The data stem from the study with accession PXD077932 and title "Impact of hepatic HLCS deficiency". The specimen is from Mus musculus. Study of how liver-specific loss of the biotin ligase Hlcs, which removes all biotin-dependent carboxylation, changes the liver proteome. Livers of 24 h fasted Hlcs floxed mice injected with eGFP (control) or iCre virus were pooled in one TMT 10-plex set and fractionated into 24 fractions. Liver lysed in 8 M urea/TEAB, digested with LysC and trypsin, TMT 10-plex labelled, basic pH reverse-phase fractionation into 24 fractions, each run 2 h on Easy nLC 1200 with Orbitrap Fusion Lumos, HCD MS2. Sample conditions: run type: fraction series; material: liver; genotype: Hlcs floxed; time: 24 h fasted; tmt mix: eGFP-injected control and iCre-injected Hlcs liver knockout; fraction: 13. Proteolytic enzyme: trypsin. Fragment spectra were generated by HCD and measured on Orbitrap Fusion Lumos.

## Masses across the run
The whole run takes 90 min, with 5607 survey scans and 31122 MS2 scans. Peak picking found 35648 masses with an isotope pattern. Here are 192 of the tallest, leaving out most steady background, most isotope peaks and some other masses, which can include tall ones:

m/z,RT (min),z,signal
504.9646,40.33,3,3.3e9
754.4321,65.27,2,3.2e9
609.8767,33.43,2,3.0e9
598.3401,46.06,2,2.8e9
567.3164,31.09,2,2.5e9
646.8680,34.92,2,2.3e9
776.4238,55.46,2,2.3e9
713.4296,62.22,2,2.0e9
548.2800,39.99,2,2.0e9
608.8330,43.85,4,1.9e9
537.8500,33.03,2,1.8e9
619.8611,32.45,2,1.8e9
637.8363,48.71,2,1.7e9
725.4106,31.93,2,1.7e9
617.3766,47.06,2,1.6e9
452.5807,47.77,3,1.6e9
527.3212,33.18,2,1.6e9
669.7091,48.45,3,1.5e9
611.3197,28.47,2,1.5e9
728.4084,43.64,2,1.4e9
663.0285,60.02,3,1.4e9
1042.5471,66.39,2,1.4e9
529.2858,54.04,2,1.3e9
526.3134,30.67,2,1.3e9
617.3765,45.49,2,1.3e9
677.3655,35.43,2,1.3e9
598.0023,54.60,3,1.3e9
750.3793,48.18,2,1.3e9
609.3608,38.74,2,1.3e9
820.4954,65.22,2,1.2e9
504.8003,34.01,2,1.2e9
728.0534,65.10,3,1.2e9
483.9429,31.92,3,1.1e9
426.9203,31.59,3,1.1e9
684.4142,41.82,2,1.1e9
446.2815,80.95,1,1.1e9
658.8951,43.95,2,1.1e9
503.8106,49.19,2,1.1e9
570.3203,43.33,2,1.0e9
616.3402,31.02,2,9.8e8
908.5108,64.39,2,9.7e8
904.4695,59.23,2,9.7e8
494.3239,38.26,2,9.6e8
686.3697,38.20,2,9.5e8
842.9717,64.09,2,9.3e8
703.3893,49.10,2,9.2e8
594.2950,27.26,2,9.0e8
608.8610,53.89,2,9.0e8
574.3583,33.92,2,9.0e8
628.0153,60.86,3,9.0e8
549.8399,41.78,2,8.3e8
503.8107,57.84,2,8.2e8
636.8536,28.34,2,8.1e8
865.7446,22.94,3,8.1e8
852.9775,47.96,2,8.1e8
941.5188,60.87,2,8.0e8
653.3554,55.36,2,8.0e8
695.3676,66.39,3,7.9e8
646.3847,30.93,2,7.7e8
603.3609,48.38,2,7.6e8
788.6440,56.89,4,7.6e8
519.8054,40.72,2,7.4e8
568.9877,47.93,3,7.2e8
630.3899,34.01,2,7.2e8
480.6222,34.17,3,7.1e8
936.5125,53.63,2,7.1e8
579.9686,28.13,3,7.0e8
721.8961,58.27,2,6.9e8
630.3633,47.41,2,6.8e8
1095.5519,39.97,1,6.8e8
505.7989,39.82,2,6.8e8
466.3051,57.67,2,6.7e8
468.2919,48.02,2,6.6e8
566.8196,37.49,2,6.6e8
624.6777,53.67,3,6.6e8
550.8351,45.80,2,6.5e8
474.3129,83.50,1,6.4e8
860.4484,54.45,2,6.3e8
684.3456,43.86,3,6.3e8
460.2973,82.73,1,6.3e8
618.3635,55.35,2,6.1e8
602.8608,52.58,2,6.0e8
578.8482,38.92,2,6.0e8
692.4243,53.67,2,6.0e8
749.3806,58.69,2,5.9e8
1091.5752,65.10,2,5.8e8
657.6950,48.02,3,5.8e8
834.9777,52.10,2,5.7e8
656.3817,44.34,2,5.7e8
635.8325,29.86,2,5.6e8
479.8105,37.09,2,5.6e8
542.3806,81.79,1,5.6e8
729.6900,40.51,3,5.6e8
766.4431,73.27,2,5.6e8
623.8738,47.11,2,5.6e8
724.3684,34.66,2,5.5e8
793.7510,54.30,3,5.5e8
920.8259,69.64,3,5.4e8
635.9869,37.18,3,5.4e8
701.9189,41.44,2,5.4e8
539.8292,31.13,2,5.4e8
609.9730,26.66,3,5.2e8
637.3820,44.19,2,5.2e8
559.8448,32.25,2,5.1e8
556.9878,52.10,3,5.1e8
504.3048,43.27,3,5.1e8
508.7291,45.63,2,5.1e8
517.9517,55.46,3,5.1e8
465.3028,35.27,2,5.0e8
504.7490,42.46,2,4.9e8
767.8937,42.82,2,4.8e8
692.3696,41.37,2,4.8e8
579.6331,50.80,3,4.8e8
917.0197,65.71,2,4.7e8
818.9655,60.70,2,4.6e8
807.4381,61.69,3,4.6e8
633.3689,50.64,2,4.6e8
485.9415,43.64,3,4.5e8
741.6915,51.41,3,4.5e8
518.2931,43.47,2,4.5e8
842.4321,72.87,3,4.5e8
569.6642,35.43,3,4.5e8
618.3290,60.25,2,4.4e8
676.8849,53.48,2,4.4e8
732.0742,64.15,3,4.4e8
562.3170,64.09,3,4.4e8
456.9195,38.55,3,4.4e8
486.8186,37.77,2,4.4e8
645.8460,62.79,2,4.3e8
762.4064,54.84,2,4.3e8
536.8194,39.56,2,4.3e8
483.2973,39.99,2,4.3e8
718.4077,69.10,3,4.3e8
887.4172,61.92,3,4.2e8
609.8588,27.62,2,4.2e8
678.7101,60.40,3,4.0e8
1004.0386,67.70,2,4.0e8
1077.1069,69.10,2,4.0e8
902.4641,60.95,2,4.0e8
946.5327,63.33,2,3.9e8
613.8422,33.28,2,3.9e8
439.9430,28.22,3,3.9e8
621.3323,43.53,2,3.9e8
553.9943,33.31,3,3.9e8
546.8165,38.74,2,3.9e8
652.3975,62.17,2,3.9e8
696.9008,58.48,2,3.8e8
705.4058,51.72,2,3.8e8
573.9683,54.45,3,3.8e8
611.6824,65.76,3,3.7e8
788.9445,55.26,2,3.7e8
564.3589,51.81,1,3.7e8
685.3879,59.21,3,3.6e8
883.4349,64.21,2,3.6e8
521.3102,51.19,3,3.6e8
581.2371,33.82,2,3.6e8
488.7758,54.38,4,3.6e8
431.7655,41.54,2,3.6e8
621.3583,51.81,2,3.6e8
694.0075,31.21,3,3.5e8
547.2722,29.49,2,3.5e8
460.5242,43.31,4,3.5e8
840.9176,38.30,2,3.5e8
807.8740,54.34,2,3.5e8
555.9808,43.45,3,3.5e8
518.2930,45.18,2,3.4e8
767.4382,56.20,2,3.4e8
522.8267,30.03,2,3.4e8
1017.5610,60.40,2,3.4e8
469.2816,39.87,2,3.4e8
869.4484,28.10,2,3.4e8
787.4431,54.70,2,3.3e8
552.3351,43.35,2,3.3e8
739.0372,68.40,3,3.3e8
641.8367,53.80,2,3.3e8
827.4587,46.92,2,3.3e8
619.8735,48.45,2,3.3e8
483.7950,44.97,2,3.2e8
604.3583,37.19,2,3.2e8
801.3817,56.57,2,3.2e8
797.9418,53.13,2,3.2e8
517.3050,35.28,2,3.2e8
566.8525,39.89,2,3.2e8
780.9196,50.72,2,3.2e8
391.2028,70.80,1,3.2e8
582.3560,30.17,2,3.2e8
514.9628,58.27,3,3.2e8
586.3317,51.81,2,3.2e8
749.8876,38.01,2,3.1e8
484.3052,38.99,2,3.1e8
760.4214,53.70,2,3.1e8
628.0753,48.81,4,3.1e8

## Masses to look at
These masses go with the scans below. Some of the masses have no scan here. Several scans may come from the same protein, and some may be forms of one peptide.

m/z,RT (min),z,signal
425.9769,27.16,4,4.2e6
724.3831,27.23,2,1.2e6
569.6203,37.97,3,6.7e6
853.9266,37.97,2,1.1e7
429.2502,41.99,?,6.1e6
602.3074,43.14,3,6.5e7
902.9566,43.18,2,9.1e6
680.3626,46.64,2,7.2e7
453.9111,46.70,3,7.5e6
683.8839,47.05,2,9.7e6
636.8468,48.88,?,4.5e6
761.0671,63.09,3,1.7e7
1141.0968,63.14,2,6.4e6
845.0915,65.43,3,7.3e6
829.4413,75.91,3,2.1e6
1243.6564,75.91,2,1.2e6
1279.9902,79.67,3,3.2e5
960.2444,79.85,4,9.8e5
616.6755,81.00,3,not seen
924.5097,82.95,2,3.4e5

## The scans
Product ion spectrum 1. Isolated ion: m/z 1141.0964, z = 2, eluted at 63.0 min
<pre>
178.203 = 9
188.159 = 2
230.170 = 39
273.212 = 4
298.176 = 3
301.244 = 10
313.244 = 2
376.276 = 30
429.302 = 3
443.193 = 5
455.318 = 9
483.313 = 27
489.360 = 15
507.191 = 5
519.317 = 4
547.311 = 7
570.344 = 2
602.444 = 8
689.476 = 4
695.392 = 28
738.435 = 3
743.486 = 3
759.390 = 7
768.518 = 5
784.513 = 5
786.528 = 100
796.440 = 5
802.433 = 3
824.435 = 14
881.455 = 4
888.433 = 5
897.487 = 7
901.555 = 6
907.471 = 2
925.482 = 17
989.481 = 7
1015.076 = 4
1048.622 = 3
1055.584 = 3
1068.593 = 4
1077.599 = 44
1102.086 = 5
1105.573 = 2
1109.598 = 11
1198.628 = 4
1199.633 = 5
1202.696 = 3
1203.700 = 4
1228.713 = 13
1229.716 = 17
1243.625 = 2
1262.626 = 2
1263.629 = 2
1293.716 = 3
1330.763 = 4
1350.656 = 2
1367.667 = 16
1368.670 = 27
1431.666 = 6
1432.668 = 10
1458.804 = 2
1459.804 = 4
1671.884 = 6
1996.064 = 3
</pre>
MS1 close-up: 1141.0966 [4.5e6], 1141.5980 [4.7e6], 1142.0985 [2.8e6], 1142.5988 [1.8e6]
Interpretation: (+42.01)-M(+15.99)K(+229.16)PDETPM(+15.99)FDPSLLK(+229.16) - 99%
Protein: Glucosamine 6-phosphate N-acetyltransferase (Gnpnat1, Q9JK38)
Annotation: 376.276 [y1 +K(+229.16)]; 489.360 [y2 +L]; 602.444 [y3 +L]; 689.476 [y4 +S]; 786.528 [y5 +P]; 901.555 [y6 +D]; 1048.622 [y7 +F]; 547.311 [b2 +(+42.01)-M(+15.99)K(+229.16)]; 759.390 [b4 +PD]; 888.433 [b5 +E]; 989.481 [b6 +T]; 768.518 [y5-H2O]; 1228.713 [y9-CH4SO]; 1458.804 [y11-CH4SO]; 483.313 [b2-CH4SO]; 695.392 [b4-CH4SO]; 824.435 [b5-CH4SO]; 925.482 [b6-CH4SO]; 1431.666 [b10-CH4SO]; 519.317 [a2]; 298.176 [internal PSL]; 507.191 [internal PM(+15.99)FD]; 570.344 [internal K(+229.16)PD]; 230.170 [cleaved tag]; 1229.716 [y9-CH4SO 13C]; 1432.668 [b10-CH4SO 13C]; 1459.804 [y11-CH4SO 13C]

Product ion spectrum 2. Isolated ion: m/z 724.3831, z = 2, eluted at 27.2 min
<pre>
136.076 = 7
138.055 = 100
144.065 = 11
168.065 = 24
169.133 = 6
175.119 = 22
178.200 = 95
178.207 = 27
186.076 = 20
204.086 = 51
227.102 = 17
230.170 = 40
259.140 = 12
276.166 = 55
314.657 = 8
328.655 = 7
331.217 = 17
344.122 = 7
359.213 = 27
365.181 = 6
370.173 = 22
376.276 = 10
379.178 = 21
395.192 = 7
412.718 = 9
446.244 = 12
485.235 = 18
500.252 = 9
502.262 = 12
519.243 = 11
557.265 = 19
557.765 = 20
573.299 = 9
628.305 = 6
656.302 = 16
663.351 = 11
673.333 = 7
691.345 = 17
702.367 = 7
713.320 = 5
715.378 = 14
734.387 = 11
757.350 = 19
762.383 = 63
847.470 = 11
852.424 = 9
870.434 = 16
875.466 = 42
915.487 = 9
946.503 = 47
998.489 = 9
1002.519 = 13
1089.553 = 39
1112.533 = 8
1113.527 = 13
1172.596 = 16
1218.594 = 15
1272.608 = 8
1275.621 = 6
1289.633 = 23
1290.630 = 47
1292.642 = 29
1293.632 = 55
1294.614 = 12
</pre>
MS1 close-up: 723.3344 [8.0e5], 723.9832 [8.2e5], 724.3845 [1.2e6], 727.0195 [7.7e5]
Interpretation: (+229.16)-ESSGTAIAPETR - 99%
Protein: NEDD4-like E3 ubiquitin-protein ligase WWP2 (Wwp2, Q9DBH0)
Annotation: 175.119 [y1 +R]; 276.166 [y2 +T]; 502.262 [y4 +PE]; 573.299 [y5 +A]; 915.487 [y9]; 1002.519 [y10 +S]; 1089.553 [y11 +S]; 359.213 [b1 +(+229.16)-E]; 446.244 [b2 +S]; 691.345 [b5 +SGT]; 762.383 [b6 +A]; 875.466 [b7 +I]; 946.503 [b8 +A]; 1172.596 [b10 +PE]; 259.140 [y2-NH3]; 485.235 [y4-NH3]; 673.333 [b5-H2O]; 331.217 [a1]; 663.351 [a5]; 734.387 [a6]; 847.470 [a7]; 715.378 [p-H2O++]; 230.170 [cleaved tag]

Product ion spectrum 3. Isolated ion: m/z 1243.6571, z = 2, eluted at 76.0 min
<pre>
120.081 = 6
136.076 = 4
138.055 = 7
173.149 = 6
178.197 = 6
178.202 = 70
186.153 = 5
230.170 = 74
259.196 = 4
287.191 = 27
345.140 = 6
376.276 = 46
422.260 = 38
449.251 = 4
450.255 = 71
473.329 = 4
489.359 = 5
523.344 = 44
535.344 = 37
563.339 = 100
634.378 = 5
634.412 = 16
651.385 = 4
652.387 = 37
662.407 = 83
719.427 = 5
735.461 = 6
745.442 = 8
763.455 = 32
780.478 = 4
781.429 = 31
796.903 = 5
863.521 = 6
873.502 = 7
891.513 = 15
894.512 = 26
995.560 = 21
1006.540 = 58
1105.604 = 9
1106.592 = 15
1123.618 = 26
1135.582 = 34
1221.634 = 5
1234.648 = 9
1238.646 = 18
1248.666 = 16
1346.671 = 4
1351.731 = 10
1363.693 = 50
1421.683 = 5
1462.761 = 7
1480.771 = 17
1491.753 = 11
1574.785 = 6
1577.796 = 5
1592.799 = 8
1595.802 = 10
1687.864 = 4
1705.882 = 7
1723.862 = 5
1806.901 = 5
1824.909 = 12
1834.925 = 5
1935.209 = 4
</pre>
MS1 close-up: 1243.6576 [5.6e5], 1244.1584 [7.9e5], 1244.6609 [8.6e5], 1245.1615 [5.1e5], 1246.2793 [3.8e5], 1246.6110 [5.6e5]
Interpretation: (+229.16)-GYLVTQDELDQTLEEFK(+229.16) - 99%
Protein: DNA-directed RNA polymerases I, II, and III subunit RPABC1 (Polr2e, Q80UW8)
Annotation: 376.276 [y1 +K(+229.16)]; 523.344 [y2 +F]; 652.387 [y3 +E]; 781.429 [y4 +E]; 894.512 [y5 +L]; 995.560 [y6 +T]; 1123.618 [y7 +Q]; 1238.646 [y8 +D]; 1351.731 [y9 +L]; 1480.771 [y10 +E]; 1595.802 [y11 +D]; 1723.862 [y12 +Q]; 1824.909 [y13 +T]; 287.191 [b1 +(+229.16)-G]; 450.255 [b2 +Y]; 563.339 [b3 +L]; 662.407 [b4 +V]; 763.455 [b5 +T]; 891.513 [b6 +Q]; 1006.540 [b7 +D]; 1135.582 [b8 +E]; 1248.666 [b9 +L]; 1363.693 [b10 +D]; 1491.753 [b11 +Q]; 1592.799 [b12 +T]; 1705.882 [b13 +L]; 1834.925 [b14 +E]; 634.378 [y3-H2O]; 1105.604 [y7-H2O]; 1106.592 [y7-NH3]; 1462.761 [y10-H2O]; 1577.796 [y11-H2O]; 1806.901 [y13-H2O]; 745.442 [b5-H2O]; 873.502 [b6-H2O]; 1346.671 [b10-NH3]; 1574.785 [b12-H2O]; 1687.864 [b13-H2O]; 259.196 [a1]; 422.260 [a2]; 535.344 [a3]; 634.412 [a4]; 735.461 [a5]; 863.521 [a6]; 1234.648 [p-H2O++]; 345.140 [internal TQD]; 120.081 [imm(F)]; 136.076 [imm(Y)]; 230.170 [cleaved tag]

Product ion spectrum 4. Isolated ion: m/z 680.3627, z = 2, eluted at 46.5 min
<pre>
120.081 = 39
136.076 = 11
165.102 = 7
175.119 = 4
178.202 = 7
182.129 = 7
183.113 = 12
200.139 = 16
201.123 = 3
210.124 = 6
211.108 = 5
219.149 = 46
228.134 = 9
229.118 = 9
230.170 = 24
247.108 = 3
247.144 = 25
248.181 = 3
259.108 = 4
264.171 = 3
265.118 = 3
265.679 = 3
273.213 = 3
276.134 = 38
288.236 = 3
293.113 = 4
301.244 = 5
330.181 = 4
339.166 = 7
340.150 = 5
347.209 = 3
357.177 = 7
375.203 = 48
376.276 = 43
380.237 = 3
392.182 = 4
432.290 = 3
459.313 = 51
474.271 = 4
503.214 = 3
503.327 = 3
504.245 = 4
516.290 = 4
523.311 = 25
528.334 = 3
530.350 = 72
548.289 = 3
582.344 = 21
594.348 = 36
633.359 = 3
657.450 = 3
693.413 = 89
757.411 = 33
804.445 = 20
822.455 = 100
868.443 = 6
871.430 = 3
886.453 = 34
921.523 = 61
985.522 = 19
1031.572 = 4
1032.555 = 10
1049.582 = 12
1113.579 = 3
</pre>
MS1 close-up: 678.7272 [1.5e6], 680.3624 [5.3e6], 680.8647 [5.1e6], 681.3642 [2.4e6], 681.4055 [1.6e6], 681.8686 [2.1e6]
Interpretation: VFQVEYAM(+15.99)K(+229.16) - 99%
Protein: Proteasome subunit alpha type-3 (Psma3, O70435)
Annotation: 376.276 [y1 +K(+229.16)]; 523.311 [y2 +M(+15.99)]; 594.348 [y3 +A]; 757.411 [y4 +Y]; 886.453 [y5 +E]; 985.522 [y6 +V]; 1113.579 [y7 +Q]; 247.144 [b2 +VF]; 375.203 [b3 +Q]; 474.271 [b4 +V]; 459.313 [y2-CH4SO]; 530.350 [y3-CH4SO]; 693.413 [y4-CH4SO]; 822.455 [y5-CH4SO]; 868.443 [y5-H2O]; 921.523 [y6-CH4SO]; 1049.582 [y7-CH4SO]; 548.289 [y7-H2O++]; 219.149 [a2]; 347.209 [a3]; 339.166 [internal QVE-H2O]; 357.177 [internal QVE]; 392.182 [internal VEY]; 504.245 [internal FQVE]; 120.081 [imm(F)]; 136.076 [imm(Y)]; 230.170 [cleaved tag]

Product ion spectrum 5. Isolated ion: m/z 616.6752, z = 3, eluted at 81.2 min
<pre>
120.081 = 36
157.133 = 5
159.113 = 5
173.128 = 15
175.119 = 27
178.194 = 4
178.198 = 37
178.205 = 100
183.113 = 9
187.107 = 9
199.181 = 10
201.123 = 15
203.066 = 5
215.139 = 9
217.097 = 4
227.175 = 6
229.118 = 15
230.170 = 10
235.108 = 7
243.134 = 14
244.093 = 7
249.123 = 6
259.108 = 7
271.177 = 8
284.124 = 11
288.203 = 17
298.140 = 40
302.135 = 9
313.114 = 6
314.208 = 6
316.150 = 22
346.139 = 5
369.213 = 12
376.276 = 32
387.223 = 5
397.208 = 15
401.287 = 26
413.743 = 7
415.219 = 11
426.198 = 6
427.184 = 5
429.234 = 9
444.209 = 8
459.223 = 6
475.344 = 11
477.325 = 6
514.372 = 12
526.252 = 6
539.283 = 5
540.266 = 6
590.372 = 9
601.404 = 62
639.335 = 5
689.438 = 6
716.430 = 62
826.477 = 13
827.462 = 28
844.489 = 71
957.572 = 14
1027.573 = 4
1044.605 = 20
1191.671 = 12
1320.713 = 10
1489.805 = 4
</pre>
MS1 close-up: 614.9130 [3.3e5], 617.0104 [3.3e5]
Interpretation: LDSVIEFSIQDSLLIR - 99%
Protein: Adenylate kinase 2, mitochondrial (Ak2, Q9WTP6)
Annotation: 175.119 [y1 +R]; 288.203 [y2 +I]; 401.287 [y3 +L]; 514.372 [y4 +L]; 601.404 [y5 +S]; 716.430 [y6 +D]; 844.489 [y7 +Q]; 957.572 [y8 +I]; 1044.605 [y9 +S]; 1191.671 [y10 +F]; 1320.713 [y11 +E]; 229.118 [b2 +LD]; 316.150 [b3 +S]; 415.219 [b4 +V]; 271.177 [y2-NH3]; 826.477 [y7-H2O]; 827.462 [y7-NH3]; 413.743 [y7-H2O++]; 1027.573 [y9-NH3]; 298.140 [b3-H2O]; 397.208 [b4-H2O]; 639.335 [b6-H2O]; 201.123 [a2]; 387.223 [a4]; 159.113 [internal SV-CO]; 187.107 [internal SV]; 199.181 [internal LL-CO]; 203.066 [internal DS]; 215.139 [internal IE-CO]; 217.097 [internal FS-H2O]; 227.175 [internal LL]; 235.108 [internal FS]; 243.134 [internal IE]; 244.093 [internal QD]; 284.124 [internal DSV-H2O]; 302.135 [internal DSV]; 314.208 [internal SLL]; 429.234 [internal SVIE]; 444.209 [internal SIQD]; 120.081 [imm(F)]

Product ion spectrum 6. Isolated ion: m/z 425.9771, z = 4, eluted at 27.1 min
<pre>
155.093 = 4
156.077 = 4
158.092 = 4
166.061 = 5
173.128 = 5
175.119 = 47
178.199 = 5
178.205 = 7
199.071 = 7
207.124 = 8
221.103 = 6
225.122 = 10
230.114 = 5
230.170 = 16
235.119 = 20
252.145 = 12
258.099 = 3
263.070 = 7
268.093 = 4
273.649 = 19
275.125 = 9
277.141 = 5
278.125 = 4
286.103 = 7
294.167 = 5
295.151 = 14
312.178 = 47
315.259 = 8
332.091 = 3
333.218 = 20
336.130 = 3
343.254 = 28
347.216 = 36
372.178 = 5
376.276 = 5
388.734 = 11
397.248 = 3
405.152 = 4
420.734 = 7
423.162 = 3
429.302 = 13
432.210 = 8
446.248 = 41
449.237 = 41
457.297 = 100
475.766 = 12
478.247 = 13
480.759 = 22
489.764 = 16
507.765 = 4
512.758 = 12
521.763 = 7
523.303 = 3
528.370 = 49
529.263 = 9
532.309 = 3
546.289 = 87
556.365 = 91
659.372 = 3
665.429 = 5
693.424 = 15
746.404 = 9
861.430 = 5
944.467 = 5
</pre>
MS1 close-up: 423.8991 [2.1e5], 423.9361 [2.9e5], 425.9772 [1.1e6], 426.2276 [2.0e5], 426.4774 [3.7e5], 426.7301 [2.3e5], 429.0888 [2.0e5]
Interpretation: (+229.16)-LNVHM(+15.99)DSIPHHR - 99%
Protein: Thioredoxin reductase-like selenoprotein T (Selenot, P62342)
Annotation: 175.119 [y1 +R]; 312.178 [y2 +H]; 449.237 [y3 +H]; 225.122 [y3++]; 546.289 [y4 +P]; 273.649 [y4++]; 659.372 [y5 +I]; 746.404 [y6 +S]; 861.430 [y7 +D]; 343.254 [b1 +(+229.16)-L]; 457.297 [b2 +N]; 556.365 [b3 +V]; 693.424 [b4 +H]; 347.216 [b4++]; 420.734 [b5++ +M(+15.99)]; 478.247 [b6++ +D]; 521.763 [b7++ +S]; 158.092 [y1-NH3]; 294.167 [y2-H2O]; 295.151 [y2-NH3]; 432.210 [y3-NH3]; 529.263 [y4-NH3]; 944.467 [y8-CH4SO]; 512.758 [b7-H2O++]; 315.259 [a1]; 429.302 [a2]; 528.370 [a3]; 665.429 [a4]; 207.124 [internal PH-CO]; 235.119 [internal PH]; 263.070 [internal M(+15.99)D]; 275.125 [internal HH]; 372.178 [internal PHH]; 230.170 [cleaved tag]

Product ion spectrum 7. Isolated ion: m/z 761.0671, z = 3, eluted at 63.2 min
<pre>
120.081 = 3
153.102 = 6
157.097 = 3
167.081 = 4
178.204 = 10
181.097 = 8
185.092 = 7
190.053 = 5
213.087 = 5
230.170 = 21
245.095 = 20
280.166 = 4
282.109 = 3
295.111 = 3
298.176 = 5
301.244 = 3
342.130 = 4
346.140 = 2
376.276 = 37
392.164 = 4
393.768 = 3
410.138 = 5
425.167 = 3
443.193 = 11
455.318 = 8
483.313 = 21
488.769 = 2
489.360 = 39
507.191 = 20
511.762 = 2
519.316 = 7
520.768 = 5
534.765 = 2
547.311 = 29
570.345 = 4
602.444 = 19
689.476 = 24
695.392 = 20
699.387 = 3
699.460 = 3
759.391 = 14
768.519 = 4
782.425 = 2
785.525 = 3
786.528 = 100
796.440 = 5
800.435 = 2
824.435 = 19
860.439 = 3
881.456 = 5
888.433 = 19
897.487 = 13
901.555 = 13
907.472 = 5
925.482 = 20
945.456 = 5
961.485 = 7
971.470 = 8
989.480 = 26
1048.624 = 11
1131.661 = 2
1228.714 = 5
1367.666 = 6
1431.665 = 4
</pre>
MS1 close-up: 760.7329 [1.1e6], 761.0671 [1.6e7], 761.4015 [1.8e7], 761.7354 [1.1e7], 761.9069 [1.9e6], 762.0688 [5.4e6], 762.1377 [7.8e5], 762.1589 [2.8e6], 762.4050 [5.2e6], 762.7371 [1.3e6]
The same neutral mass as scan 1, in a different charge state and at about the same time. The peaks in common include scan 1's b6, y1, y2, y3, y4, y5, y6 and y7.
Interpretation: (+42.01)-M(+15.99)K(+229.16)PDETPM(+15.99)FDPSLLK(+229.16) - 99%
Protein: Glucosamine 6-phosphate N-acetyltransferase (Gnpnat1, Q9JK38)
Annotation: 376.276 [y1 +K(+229.16)]; 489.360 [y2 +L]; 602.444 [y3 +L]; 689.476 [y4 +S]; 786.528 [y5 +P]; 393.768 [y5++]; 901.555 [y6 +D]; 1048.624 [y7 +F]; 190.053 [b1 +(+42.01)-M(+15.99)]; 547.311 [b2 +K(+229.16)]; 759.391 [b4 +PD]; 888.433 [b5 +E]; 989.480 [b6 +T]; 768.519 [y5-H2O]; 1131.661 [y8-CH4SO]; 1228.714 [y9-CH4SO]; 483.313 [b2-CH4SO]; 695.392 [b4-CH4SO]; 824.435 [b5-CH4SO]; 925.482 [b6-CH4SO]; 971.470 [b6-H2O]; 534.765 [b7-H2O++]; 1431.665 [b10-CH4SO]; 519.316 [a2]; 860.439 [a5]; 961.485 [a6]; 157.097 [internal PS-CO]; 167.081 [internal PS-H2O]; 185.092 [internal PS]; 213.087 [internal PD]; 245.095 [internal PM(+15.99)]; 280.166 [internal PSL-H2O]; 295.111 [internal M(+15.99)F]; 298.176 [internal PSL]; 342.130 [internal PDE]; 392.164 [internal PM(+15.99)F]; 410.138 [internal M(+15.99)FD]; 455.318 [internal K(+229.16)P]; 507.191 [internal PM(+15.99)FD]; 570.345 [internal K(+229.16)PD]; 699.387 [internal K(+229.16)PDE]; 120.081 [imm(F)]; 230.170 [cleaved tag]

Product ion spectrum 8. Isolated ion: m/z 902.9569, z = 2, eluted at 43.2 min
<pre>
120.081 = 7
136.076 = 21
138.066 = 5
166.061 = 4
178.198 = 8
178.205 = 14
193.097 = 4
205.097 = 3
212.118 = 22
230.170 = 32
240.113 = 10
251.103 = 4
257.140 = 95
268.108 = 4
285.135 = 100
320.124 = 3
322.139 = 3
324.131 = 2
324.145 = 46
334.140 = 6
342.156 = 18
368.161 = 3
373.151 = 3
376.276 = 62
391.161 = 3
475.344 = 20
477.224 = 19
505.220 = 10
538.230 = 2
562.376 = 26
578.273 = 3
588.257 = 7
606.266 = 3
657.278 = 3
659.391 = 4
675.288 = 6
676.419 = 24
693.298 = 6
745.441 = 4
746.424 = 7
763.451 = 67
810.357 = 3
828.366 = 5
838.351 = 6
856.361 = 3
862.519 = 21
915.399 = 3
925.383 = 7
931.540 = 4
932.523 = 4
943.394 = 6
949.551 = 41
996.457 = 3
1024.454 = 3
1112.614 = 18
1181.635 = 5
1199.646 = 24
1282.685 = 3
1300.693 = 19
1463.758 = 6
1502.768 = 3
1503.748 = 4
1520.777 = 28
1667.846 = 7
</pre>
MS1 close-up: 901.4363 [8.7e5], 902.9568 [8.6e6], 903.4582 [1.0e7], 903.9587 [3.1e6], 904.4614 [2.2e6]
Interpretation: HFGYTSYSVSNSVK(+229.16) - 99%
Protein: Cathepsin B (Ctsb, P10605)
Annotation: 376.276 [y1 +K(+229.16)]; 475.344 [y2 +V]; 562.376 [y3 +S]; 676.419 [y4 +N]; 763.451 [y5 +S]; 862.519 [y6 +V]; 949.551 [y7 +S]; 1112.614 [y8 +Y]; 1199.646 [y9 +S]; 1300.693 [y10 +T]; 1463.758 [y11 +Y]; 1520.777 [y12 +G]; 1667.846 [y13 +F]; 285.135 [b2 +HF]; 342.156 [b3 +G]; 505.220 [b4 +Y]; 606.266 [b5 +T]; 693.298 [b6 +S]; 856.361 [b7 +Y]; 943.394 [b8 +S]; 659.391 [y4-NH3]; 745.441 [y5-H2O]; 746.424 [y5-NH3]; 931.540 [y7-H2O]; 932.523 [y7-NH3]; 1181.635 [y9-H2O]; 1282.685 [y10-H2O]; 1502.768 [y12-H2O]; 1503.748 [y12-NH3]; 324.145 [b3-H2O]; 588.257 [b5-H2O]; 675.288 [b6-H2O]; 838.351 [b7-H2O]; 925.383 [b8-H2O]; 1024.454 [b9-H2O]; 657.278 [b12-NH3++]; 257.140 [a2]; 477.224 [a4]; 578.273 [a5]; 828.366 [a7]; 915.399 [a8]; 205.097 [internal FG]; 251.103 [internal SY]; 322.139 [internal GYT]; 368.161 [internal FGY]; 120.081 [imm(F)]; 136.076 [imm(Y)]; 230.170 [cleaved tag]

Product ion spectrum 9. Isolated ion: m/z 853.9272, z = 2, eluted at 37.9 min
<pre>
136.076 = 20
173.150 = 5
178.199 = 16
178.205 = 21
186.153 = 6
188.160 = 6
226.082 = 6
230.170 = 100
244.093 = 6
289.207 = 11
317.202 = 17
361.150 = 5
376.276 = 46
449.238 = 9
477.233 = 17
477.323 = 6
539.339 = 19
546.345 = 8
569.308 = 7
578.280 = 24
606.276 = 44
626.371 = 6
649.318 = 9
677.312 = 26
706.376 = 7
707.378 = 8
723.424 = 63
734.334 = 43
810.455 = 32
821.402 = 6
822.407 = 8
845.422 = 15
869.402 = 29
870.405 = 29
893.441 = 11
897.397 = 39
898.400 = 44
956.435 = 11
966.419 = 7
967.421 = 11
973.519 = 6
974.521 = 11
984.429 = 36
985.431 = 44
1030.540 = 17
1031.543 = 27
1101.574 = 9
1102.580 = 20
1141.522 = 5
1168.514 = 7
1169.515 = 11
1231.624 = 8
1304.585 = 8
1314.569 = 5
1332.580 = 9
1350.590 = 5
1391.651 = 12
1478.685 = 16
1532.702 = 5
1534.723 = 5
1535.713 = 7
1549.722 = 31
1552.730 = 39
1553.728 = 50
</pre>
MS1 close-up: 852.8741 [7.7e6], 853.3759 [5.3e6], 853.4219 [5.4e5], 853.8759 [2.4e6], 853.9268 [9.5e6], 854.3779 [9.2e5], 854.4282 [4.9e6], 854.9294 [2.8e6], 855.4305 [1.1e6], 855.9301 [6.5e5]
Interpretation: (+229.16)-SC(+57.02)EAGYSPSYK(+229.16) - 99%
Protein: Cathepsin B (Ctsb, P10605)
Annotation: 376.276 [y1 +K(+229.16)]; 539.339 [y2 +Y]; 626.371 [y3 +S]; 723.424 [y4 +P]; 810.455 [y5 +S]; 973.519 [y6 +Y]; 1030.540 [y7 +G]; 1101.574 [y8 +A]; 317.202 [b1 +(+229.16)-S]; 477.233 [b2 +C(+57.02)]; 606.276 [b3 +E]; 677.312 [b4 +A]; 734.334 [b5 +G]; 897.397 [b6 +Y]; 984.429 [b7 +S]; 1168.514 [b9 +PS]; 966.419 [b7-H2O]; 289.207 [a1]; 449.238 [a2]; 578.280 [a3]; 649.318 [a4]; 869.402 [a6]; 956.435 [a7]; 136.076 [imm(Y)]; 230.170 [cleaved tag]; 870.405 [a6 13C]; 898.400 [b6 13C]; 985.431 [b7 13C]

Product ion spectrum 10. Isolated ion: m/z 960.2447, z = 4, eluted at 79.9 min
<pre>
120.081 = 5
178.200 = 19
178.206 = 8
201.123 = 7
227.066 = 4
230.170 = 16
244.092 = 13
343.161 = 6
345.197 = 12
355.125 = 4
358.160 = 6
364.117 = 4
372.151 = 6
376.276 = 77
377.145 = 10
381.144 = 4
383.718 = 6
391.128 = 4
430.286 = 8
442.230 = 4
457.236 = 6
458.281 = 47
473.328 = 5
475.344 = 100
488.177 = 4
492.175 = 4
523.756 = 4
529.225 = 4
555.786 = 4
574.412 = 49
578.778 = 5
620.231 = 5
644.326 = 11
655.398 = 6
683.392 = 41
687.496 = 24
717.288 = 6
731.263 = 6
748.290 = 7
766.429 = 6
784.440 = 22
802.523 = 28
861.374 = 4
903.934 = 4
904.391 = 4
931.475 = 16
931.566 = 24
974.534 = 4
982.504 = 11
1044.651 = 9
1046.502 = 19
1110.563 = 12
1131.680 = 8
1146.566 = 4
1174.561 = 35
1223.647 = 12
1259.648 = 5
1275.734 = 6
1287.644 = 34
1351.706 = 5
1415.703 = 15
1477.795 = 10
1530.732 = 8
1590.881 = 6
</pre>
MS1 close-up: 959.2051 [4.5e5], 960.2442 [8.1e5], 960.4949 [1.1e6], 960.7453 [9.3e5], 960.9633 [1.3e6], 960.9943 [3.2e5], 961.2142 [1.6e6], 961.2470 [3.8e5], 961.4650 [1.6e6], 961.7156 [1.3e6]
Interpretation: (+229.16)-DLPQTM(+15.99)DQIQDQFNDLVISDGSSLEDLVVK(+229.16) picked at isotope +1 - 98%
Protein: Polyadenylate-binding protein-interacting protein 2 (Paip2, Q9D6V8)
Annotation: 376.276 [y1 +K(+229.16)]; 475.344 [y2 +V]; 574.412 [y3 +V]; 687.496 [y4 +L]; 802.523 [y5 +D]; 931.566 [y6 +E]; 1044.651 [y7 +L]; 1131.680 [y8 +S]; 1275.734 [y10 +GS]; 1477.795 [y12 +SD]; 1590.881 [y13 +I]; 345.197 [b1 +(+229.16)-D]; 458.281 [b2 +L]; 683.392 [b4 +PQ]; 784.440 [b5 +T]; 931.475 [b6 +M(+15.99)]; 1046.502 [b7 +D]; 1174.561 [b8 +Q]; 1287.644 [b9 +I]; 1415.703 [b10 +Q]; 1530.732 [b11 +D]; 766.429 [b5-H2O]; 982.504 [b7-CH4SO]; 1110.563 [b8-CH4SO]; 1223.647 [b9-CH4SO]; 1351.706 [b10-CH4SO]; 430.286 [a2]; 655.398 [a4]; 1146.566 [a8]; 1259.648 [a9]; 201.123 [internal IS]; 244.092 [internal DQ]; 343.161 [internal NDL]; 358.160 [internal LED]; 364.117 [internal TM(+15.99)D]; 372.151 [internal QDQ]; 377.145 [internal FND]; 391.128 [internal M(+15.99)DQ]; 442.230 [internal NDLV]; 492.175 [internal QTM(+15.99)D]; 717.288 [internal PQTM(+15.99)DQ]; 120.081 [imm(F)]; 230.170 [cleaved tag]

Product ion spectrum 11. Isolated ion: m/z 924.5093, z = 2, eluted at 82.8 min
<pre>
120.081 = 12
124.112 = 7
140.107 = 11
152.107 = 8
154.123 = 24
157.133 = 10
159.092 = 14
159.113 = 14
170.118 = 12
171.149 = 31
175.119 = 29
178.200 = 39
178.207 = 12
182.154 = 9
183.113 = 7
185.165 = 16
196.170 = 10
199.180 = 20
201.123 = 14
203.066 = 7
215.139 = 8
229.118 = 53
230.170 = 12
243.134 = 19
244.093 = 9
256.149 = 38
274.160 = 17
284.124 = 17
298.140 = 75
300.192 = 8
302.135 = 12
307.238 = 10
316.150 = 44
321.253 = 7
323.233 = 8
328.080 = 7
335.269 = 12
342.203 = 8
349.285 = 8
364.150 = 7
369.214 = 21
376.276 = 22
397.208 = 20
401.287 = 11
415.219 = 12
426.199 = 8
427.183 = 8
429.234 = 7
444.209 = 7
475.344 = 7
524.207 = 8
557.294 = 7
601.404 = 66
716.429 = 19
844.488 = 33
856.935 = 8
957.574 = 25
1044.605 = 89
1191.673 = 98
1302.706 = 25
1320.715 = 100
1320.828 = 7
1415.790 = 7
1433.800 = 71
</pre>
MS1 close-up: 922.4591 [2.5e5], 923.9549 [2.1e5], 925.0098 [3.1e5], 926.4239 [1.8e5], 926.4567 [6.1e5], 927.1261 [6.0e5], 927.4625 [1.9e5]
Same neutral mass as scan 5, at another charge, but 2 min later. Shared peaks include scan 5's y3, y5, y6, y7, y8, y9, y10 and y11.
Interpretation: LDSVIEFSIQDSLLIR - 99%
Protein: Adenylate kinase 2, mitochondrial (Ak2, Q9WTP6)
Annotation: 175.119 [y1 +R]; 401.287 [y3 +LI]; 601.404 [y5 +SL]; 716.429 [y6 +D]; 844.488 [y7 +Q]; 957.574 [y8 +I]; 1044.605 [y9 +S]; 1191.673 [y10 +F]; 1320.715 [y11 +E]; 1433.800 [y12 +I]; 229.118 [b2 +LD]; 316.150 [b3 +S]; 415.219 [b4 +V]; 1302.706 [y11-H2O]; 1415.790 [y12-H2O]; 298.140 [b3-H2O]; 397.208 [b4-H2O]; 201.123 [a2]; 203.066 [internal DS]; 215.139 [internal IE-CO]; 243.134 [internal IE]; 244.093 [internal QD]; 284.124 [internal DSV-H2O]; 300.192 [internal SVI]; 302.135 [internal DSV]; 342.203 [internal VIE]; 364.150 [internal EFS]; 429.234 [internal SVIE]; 444.209 [internal SIQD]; 120.081 [imm(F)]

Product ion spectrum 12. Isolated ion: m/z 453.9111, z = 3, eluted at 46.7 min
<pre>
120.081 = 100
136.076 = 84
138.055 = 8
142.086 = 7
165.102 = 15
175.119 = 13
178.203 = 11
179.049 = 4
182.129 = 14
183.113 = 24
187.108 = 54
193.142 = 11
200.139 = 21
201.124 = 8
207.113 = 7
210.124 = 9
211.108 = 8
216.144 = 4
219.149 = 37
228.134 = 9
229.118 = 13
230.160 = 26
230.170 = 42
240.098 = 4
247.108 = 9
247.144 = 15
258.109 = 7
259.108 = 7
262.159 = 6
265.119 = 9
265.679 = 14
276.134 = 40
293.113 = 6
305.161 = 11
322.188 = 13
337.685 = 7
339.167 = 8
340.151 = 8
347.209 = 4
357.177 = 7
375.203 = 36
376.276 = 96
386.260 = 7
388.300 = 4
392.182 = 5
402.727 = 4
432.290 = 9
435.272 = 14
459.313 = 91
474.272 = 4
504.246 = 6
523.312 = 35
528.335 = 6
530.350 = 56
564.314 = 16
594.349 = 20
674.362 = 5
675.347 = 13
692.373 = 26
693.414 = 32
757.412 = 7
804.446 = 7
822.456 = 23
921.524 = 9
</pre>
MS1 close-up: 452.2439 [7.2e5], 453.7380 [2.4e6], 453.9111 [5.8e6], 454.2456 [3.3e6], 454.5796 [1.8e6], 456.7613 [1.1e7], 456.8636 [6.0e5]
Same neutral mass as scan 4, in a different charge state and at about the same time. The peaks in common include that scan's b2, b3, b4, y1, y2, y3 and y4.
Interpretation: VFQVEYAM(+15.99)K(+229.16) - 99%
Protein: Proteasome subunit alpha type-3 (Psma3, O70435)
Annotation: 376.276 [y1 +K(+229.16)]; 523.312 [y2 +M(+15.99)]; 262.159 [y2++]; 594.349 [y3 +A]; 757.412 [y4 +Y]; 247.144 [b2 +VF]; 375.203 [b3 +Q]; 474.272 [b4 +V]; 459.313 [y2-CH4SO]; 230.160 [y2-CH4SO++]; 530.350 [y3-CH4SO]; 693.414 [y4-CH4SO]; 822.456 [y5-CH4SO]; 921.524 [y6-CH4SO]; 219.149 [a2]; 347.209 [a3]; 339.167 [internal QVE-H2O]; 357.177 [internal QVE]; 392.182 [internal VEY]; 504.246 [internal FQVE]; 120.081 [imm(F)]; 136.076 [imm(Y)]; 230.170 [cleaved tag]

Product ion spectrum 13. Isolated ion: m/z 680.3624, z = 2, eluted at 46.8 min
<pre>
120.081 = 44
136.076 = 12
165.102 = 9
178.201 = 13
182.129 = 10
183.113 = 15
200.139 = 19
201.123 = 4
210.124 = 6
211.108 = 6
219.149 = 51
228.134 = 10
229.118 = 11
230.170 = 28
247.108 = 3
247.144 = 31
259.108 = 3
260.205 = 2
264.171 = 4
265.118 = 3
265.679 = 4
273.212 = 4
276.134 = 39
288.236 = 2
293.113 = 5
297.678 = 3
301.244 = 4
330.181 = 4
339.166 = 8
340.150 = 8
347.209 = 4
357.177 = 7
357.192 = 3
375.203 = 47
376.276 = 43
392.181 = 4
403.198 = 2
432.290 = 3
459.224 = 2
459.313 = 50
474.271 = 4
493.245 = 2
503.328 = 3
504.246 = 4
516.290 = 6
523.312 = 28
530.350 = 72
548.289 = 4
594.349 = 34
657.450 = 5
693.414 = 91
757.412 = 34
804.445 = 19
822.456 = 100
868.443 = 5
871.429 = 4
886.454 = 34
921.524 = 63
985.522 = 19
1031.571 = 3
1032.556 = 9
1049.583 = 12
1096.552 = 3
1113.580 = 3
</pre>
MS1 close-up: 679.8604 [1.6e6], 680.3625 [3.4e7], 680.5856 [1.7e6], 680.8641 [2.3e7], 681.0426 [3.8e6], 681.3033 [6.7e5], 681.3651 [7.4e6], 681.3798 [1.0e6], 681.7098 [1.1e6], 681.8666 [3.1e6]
Same precursor as scan 4 and at about the same time. The peaks in common include scan 4's b4, y1, y2, y3, y4, y5, y6 and y7.
Interpretation: VFQVEYAM(+15.99)K(+229.16) - 99%
Protein: Proteasome subunit alpha type-3 (Psma3, O70435)
Annotation: 376.276 [y1 +K(+229.16)]; 523.312 [y2 +M(+15.99)]; 594.349 [y3 +A]; 757.412 [y4 +Y]; 886.454 [y5 +E]; 985.522 [y6 +V]; 1113.580 [y7 +Q]; 247.144 [b2 +VF]; 375.203 [b3 +Q]; 474.271 [b4 +V]; 459.313 [y2-CH4SO]; 530.350 [y3-CH4SO]; 693.414 [y4-CH4SO]; 822.456 [y5-CH4SO]; 868.443 [y5-H2O]; 921.524 [y6-CH4SO]; 1049.583 [y7-CH4SO]; 1096.552 [y7-NH3]; 548.289 [y7-H2O++]; 357.192 [b3-H2O]; 219.149 [a2]; 347.209 [a3]; 339.166 [internal QVE-H2O]; 357.177 [internal QVE]; 392.181 [internal VEY]; 504.246 [internal FQVE]; 120.081 [imm(F)]; 136.076 [imm(Y)]; 230.170 [cleaved tag]

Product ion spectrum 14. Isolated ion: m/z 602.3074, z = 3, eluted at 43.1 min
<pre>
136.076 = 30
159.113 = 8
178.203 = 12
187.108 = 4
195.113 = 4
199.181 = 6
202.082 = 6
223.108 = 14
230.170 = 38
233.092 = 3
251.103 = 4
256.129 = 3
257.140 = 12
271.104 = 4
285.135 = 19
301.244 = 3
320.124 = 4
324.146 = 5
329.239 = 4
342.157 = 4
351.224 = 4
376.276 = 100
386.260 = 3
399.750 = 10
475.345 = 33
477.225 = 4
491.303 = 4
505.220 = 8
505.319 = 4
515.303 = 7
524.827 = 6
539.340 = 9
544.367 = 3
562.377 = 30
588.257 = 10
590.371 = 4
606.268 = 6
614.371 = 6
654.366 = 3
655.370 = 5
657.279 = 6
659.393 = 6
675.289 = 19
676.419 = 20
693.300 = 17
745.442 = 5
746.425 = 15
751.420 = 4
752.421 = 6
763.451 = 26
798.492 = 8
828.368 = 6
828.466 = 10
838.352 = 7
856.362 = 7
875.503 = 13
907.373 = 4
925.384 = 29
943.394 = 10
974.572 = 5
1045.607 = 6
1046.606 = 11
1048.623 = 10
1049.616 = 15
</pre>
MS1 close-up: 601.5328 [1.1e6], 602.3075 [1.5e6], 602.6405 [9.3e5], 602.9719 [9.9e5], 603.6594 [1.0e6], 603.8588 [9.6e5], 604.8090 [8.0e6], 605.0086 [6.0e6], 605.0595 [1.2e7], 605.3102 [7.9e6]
The same neutral mass as scan 8, at another charge and at about the same time. Recurring here: that scan's b6, b7, b8, y1, y2, y3, y4 and y5.
Interpretation: HFGYTSYSVSNSVK(+229.16) - 99%
Protein: Cathepsin B (Ctsb, P10605)
Annotation: 376.276 [y1 +K(+229.16)]; 475.345 [y2 +V]; 562.377 [y3 +S]; 676.419 [y4 +N]; 763.451 [y5 +S]; 285.135 [b2 +HF]; 342.157 [b3 +G]; 505.220 [b4 +Y]; 606.268 [b5 +T]; 693.300 [b6 +S]; 856.362 [b7 +Y]; 943.394 [b8 +S]; 544.367 [y3-H2O]; 659.393 [y4-NH3]; 745.442 [y5-H2O]; 746.425 [y5-NH3]; 324.146 [b3-H2O]; 588.257 [b5-H2O]; 675.289 [b6-H2O]; 838.352 [b7-H2O]; 925.384 [b8-H2O]; 657.279 [b12-NH3++]; 257.140 [a2]; 477.225 [a4]; 828.368 [a7]; 159.113 [internal SV-CO]; 187.108 [internal SV]; 202.082 [internal SN]; 223.108 [internal SY-CO]; 233.092 [internal SY-H2O]; 251.103 [internal SY]; 136.076 [imm(Y)]; 230.170 [cleaved tag]

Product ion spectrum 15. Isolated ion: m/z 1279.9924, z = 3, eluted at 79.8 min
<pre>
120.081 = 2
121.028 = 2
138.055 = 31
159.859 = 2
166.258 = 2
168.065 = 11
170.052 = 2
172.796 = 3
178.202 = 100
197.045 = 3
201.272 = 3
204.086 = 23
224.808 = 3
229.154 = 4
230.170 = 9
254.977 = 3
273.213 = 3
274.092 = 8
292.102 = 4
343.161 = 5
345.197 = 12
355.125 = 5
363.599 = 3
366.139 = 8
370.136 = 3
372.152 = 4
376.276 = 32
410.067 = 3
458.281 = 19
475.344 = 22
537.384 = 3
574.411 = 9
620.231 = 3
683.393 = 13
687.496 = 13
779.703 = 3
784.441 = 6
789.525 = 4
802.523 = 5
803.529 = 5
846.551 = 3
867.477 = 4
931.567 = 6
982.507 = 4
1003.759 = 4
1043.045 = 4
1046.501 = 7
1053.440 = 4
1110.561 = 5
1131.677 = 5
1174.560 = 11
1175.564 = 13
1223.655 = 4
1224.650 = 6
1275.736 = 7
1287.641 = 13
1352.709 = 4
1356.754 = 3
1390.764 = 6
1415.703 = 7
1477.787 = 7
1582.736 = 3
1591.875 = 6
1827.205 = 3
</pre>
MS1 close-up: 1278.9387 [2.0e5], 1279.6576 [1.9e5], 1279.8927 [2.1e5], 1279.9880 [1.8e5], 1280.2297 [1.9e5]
Interpretation: (+229.16)-DLPQTM(+15.99)DQIQDQFNDLVISDGSSLEDLVVK(+229.16) picked at isotope +1 - 98%
Protein: Polyadenylate-binding protein-interacting protein 2 (Paip2, Q9D6V8)
Annotation: 376.276 [y1 +K(+229.16)]; 475.344 [y2 +V]; 574.411 [y3 +V]; 687.496 [y4 +L]; 802.523 [y5 +D]; 931.567 [y6 +E]; 1131.677 [y8 +SL]; 1275.736 [y10 +GS]; 1390.764 [y11 +D]; 1477.787 [y12 +S]; 345.197 [b1 +(+229.16)-D]; 458.281 [b2 +L]; 683.393 [b4 +PQ]; 784.441 [b5 +T]; 1046.501 [b7 +M(+15.99)D]; 1174.560 [b8 +Q]; 1287.641 [b9 +I]; 1415.703 [b10 +Q]; 867.477 [b6-CH4SO]; 982.507 [b7-CH4SO]; 1110.561 [b8-CH4SO]; 343.161 [internal NDL]; 372.152 [internal QDQ]; 120.081 [imm(F)]; 230.170 [cleaved tag]; 803.529 [y5 13C]; 1175.564 [b8 13C]

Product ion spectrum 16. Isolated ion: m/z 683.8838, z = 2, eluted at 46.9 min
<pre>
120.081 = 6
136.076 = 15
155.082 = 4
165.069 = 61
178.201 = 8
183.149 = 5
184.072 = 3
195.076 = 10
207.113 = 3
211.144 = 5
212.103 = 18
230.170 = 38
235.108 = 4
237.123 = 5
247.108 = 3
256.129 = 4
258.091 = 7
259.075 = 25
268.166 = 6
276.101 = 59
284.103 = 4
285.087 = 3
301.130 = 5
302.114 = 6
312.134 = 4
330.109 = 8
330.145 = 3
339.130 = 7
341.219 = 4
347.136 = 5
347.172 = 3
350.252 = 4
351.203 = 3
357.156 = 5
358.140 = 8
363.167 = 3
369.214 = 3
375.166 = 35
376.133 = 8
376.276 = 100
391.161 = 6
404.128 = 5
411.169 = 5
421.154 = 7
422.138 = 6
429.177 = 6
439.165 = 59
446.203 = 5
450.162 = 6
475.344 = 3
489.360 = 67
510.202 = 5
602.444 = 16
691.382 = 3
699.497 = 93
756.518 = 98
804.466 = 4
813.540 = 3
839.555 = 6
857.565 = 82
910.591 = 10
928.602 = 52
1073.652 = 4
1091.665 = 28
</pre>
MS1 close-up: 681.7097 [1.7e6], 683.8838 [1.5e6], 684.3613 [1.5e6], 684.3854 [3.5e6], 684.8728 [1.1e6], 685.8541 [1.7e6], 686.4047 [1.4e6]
Interpretation: M(+15.99)QYATGPLLK(+229.16) - 99%
Protein: Thioredoxin reductase-like selenoprotein T (Selenot, P62342)
Annotation: 376.276 [y1 +K(+229.16)]; 489.360 [y2 +L]; 602.444 [y3 +L]; 699.497 [y4 +P]; 756.518 [y5 +G]; 857.565 [y6 +T]; 928.602 [y7 +A]; 1091.665 [y8 +Y]; 276.101 [b2 +M(+15.99)Q]; 439.165 [b3 +Y]; 510.202 [b4 +A]; 839.555 [y6-H2O]; 910.591 [y7-H2O]; 1073.652 [y8-H2O]; 212.103 [b2-CH4SO]; 258.091 [b2-H2O]; 259.075 [b2-NH3]; 375.166 [b3-CH4SO]; 421.154 [b3-H2O]; 422.138 [b3-NH3]; 446.203 [b4-CH4SO]; 411.169 [a3]; 155.082 [internal GP]; 183.149 [internal PL-CO]; 207.113 [internal YA-CO]; 211.144 [internal PL]; 235.108 [internal YA]; 256.129 [internal TGP]; 268.166 [internal GPL]; 363.167 [internal QYA]; 369.214 [internal TGPL]; 136.076 [imm(Y)]; 230.170 [cleaved tag]

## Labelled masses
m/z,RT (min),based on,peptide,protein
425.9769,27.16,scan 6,(+229.16)-LNVHM(+15.99)DSIPHHR,Selenot
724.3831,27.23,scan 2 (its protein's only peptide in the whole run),(+229.16)-ESSGTAIAPETR,Wwp2 (rests on one peptide)
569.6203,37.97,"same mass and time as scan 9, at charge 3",(+229.16)-SC(+57.02)EAGYSPSYK(+229.16),Ctsb
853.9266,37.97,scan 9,(+229.16)-SC(+57.02)EAGYSPSYK(+229.16),Ctsb
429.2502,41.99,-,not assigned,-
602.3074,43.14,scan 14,HFGYTSYSVSNSVK(+229.16),Ctsb
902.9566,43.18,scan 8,HFGYTSYSVSNSVK(+229.16),Ctsb
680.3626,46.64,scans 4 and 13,VFQVEYAM(+15.99)K(+229.16),Psma3
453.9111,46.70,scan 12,VFQVEYAM(+15.99)K(+229.16),Psma3
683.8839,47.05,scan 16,M(+15.99)QYATGPLLK(+229.16),Selenot
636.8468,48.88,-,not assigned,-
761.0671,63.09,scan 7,(+42.01)-M(+15.99)K(+229.16)PDETPM(+15.99)FDPSLLK(+229.16),Gnpnat1
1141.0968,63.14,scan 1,(+42.01)-M(+15.99)K(+229.16)PDETPM(+15.99)FDPSLLK(+229.16),Gnpnat1
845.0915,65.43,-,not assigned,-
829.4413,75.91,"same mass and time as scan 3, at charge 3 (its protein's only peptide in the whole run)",(+229.16)-GYLVTQDELDQTLEEFK(+229.16),Polr2e (rests on one peptide)
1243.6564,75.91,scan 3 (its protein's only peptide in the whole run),(+229.16)-GYLVTQDELDQTLEEFK(+229.16),Polr2e (rests on one peptide)
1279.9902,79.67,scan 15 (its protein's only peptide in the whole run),(+229.16)-DLPQTM(+15.99)DQIQDQFNDLVISDGSSLEDLVVK(+229.16) picked at isotope +1,Paip2 (rests on one peptide)
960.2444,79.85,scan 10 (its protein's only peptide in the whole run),(+229.16)-DLPQTM(+15.99)DQIQDQFNDLVISDGSSLEDLVVK(+229.16) picked at isotope +1,Paip2 (rests on one peptide)
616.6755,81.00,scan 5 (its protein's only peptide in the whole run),LDSVIEFSIQDSLLIR,Ak2 (rests on one peptide)
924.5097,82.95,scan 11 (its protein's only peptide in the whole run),LDSVIEFSIQDSLLIR,Ak2 (rests on one peptide)

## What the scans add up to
- Scans 6 and 16: 2 peptides of Thioredoxin reductase-like selenoprotein T (Selenot, P62342). These scans cover residues 33-42 and 183-194 of its 195 residues.
- Scans 8, 9 and 14: 2 peptides of Cathepsin B (Ctsb, P10605). These scans cover residues 210-220 and 224-237 of its 339 residues.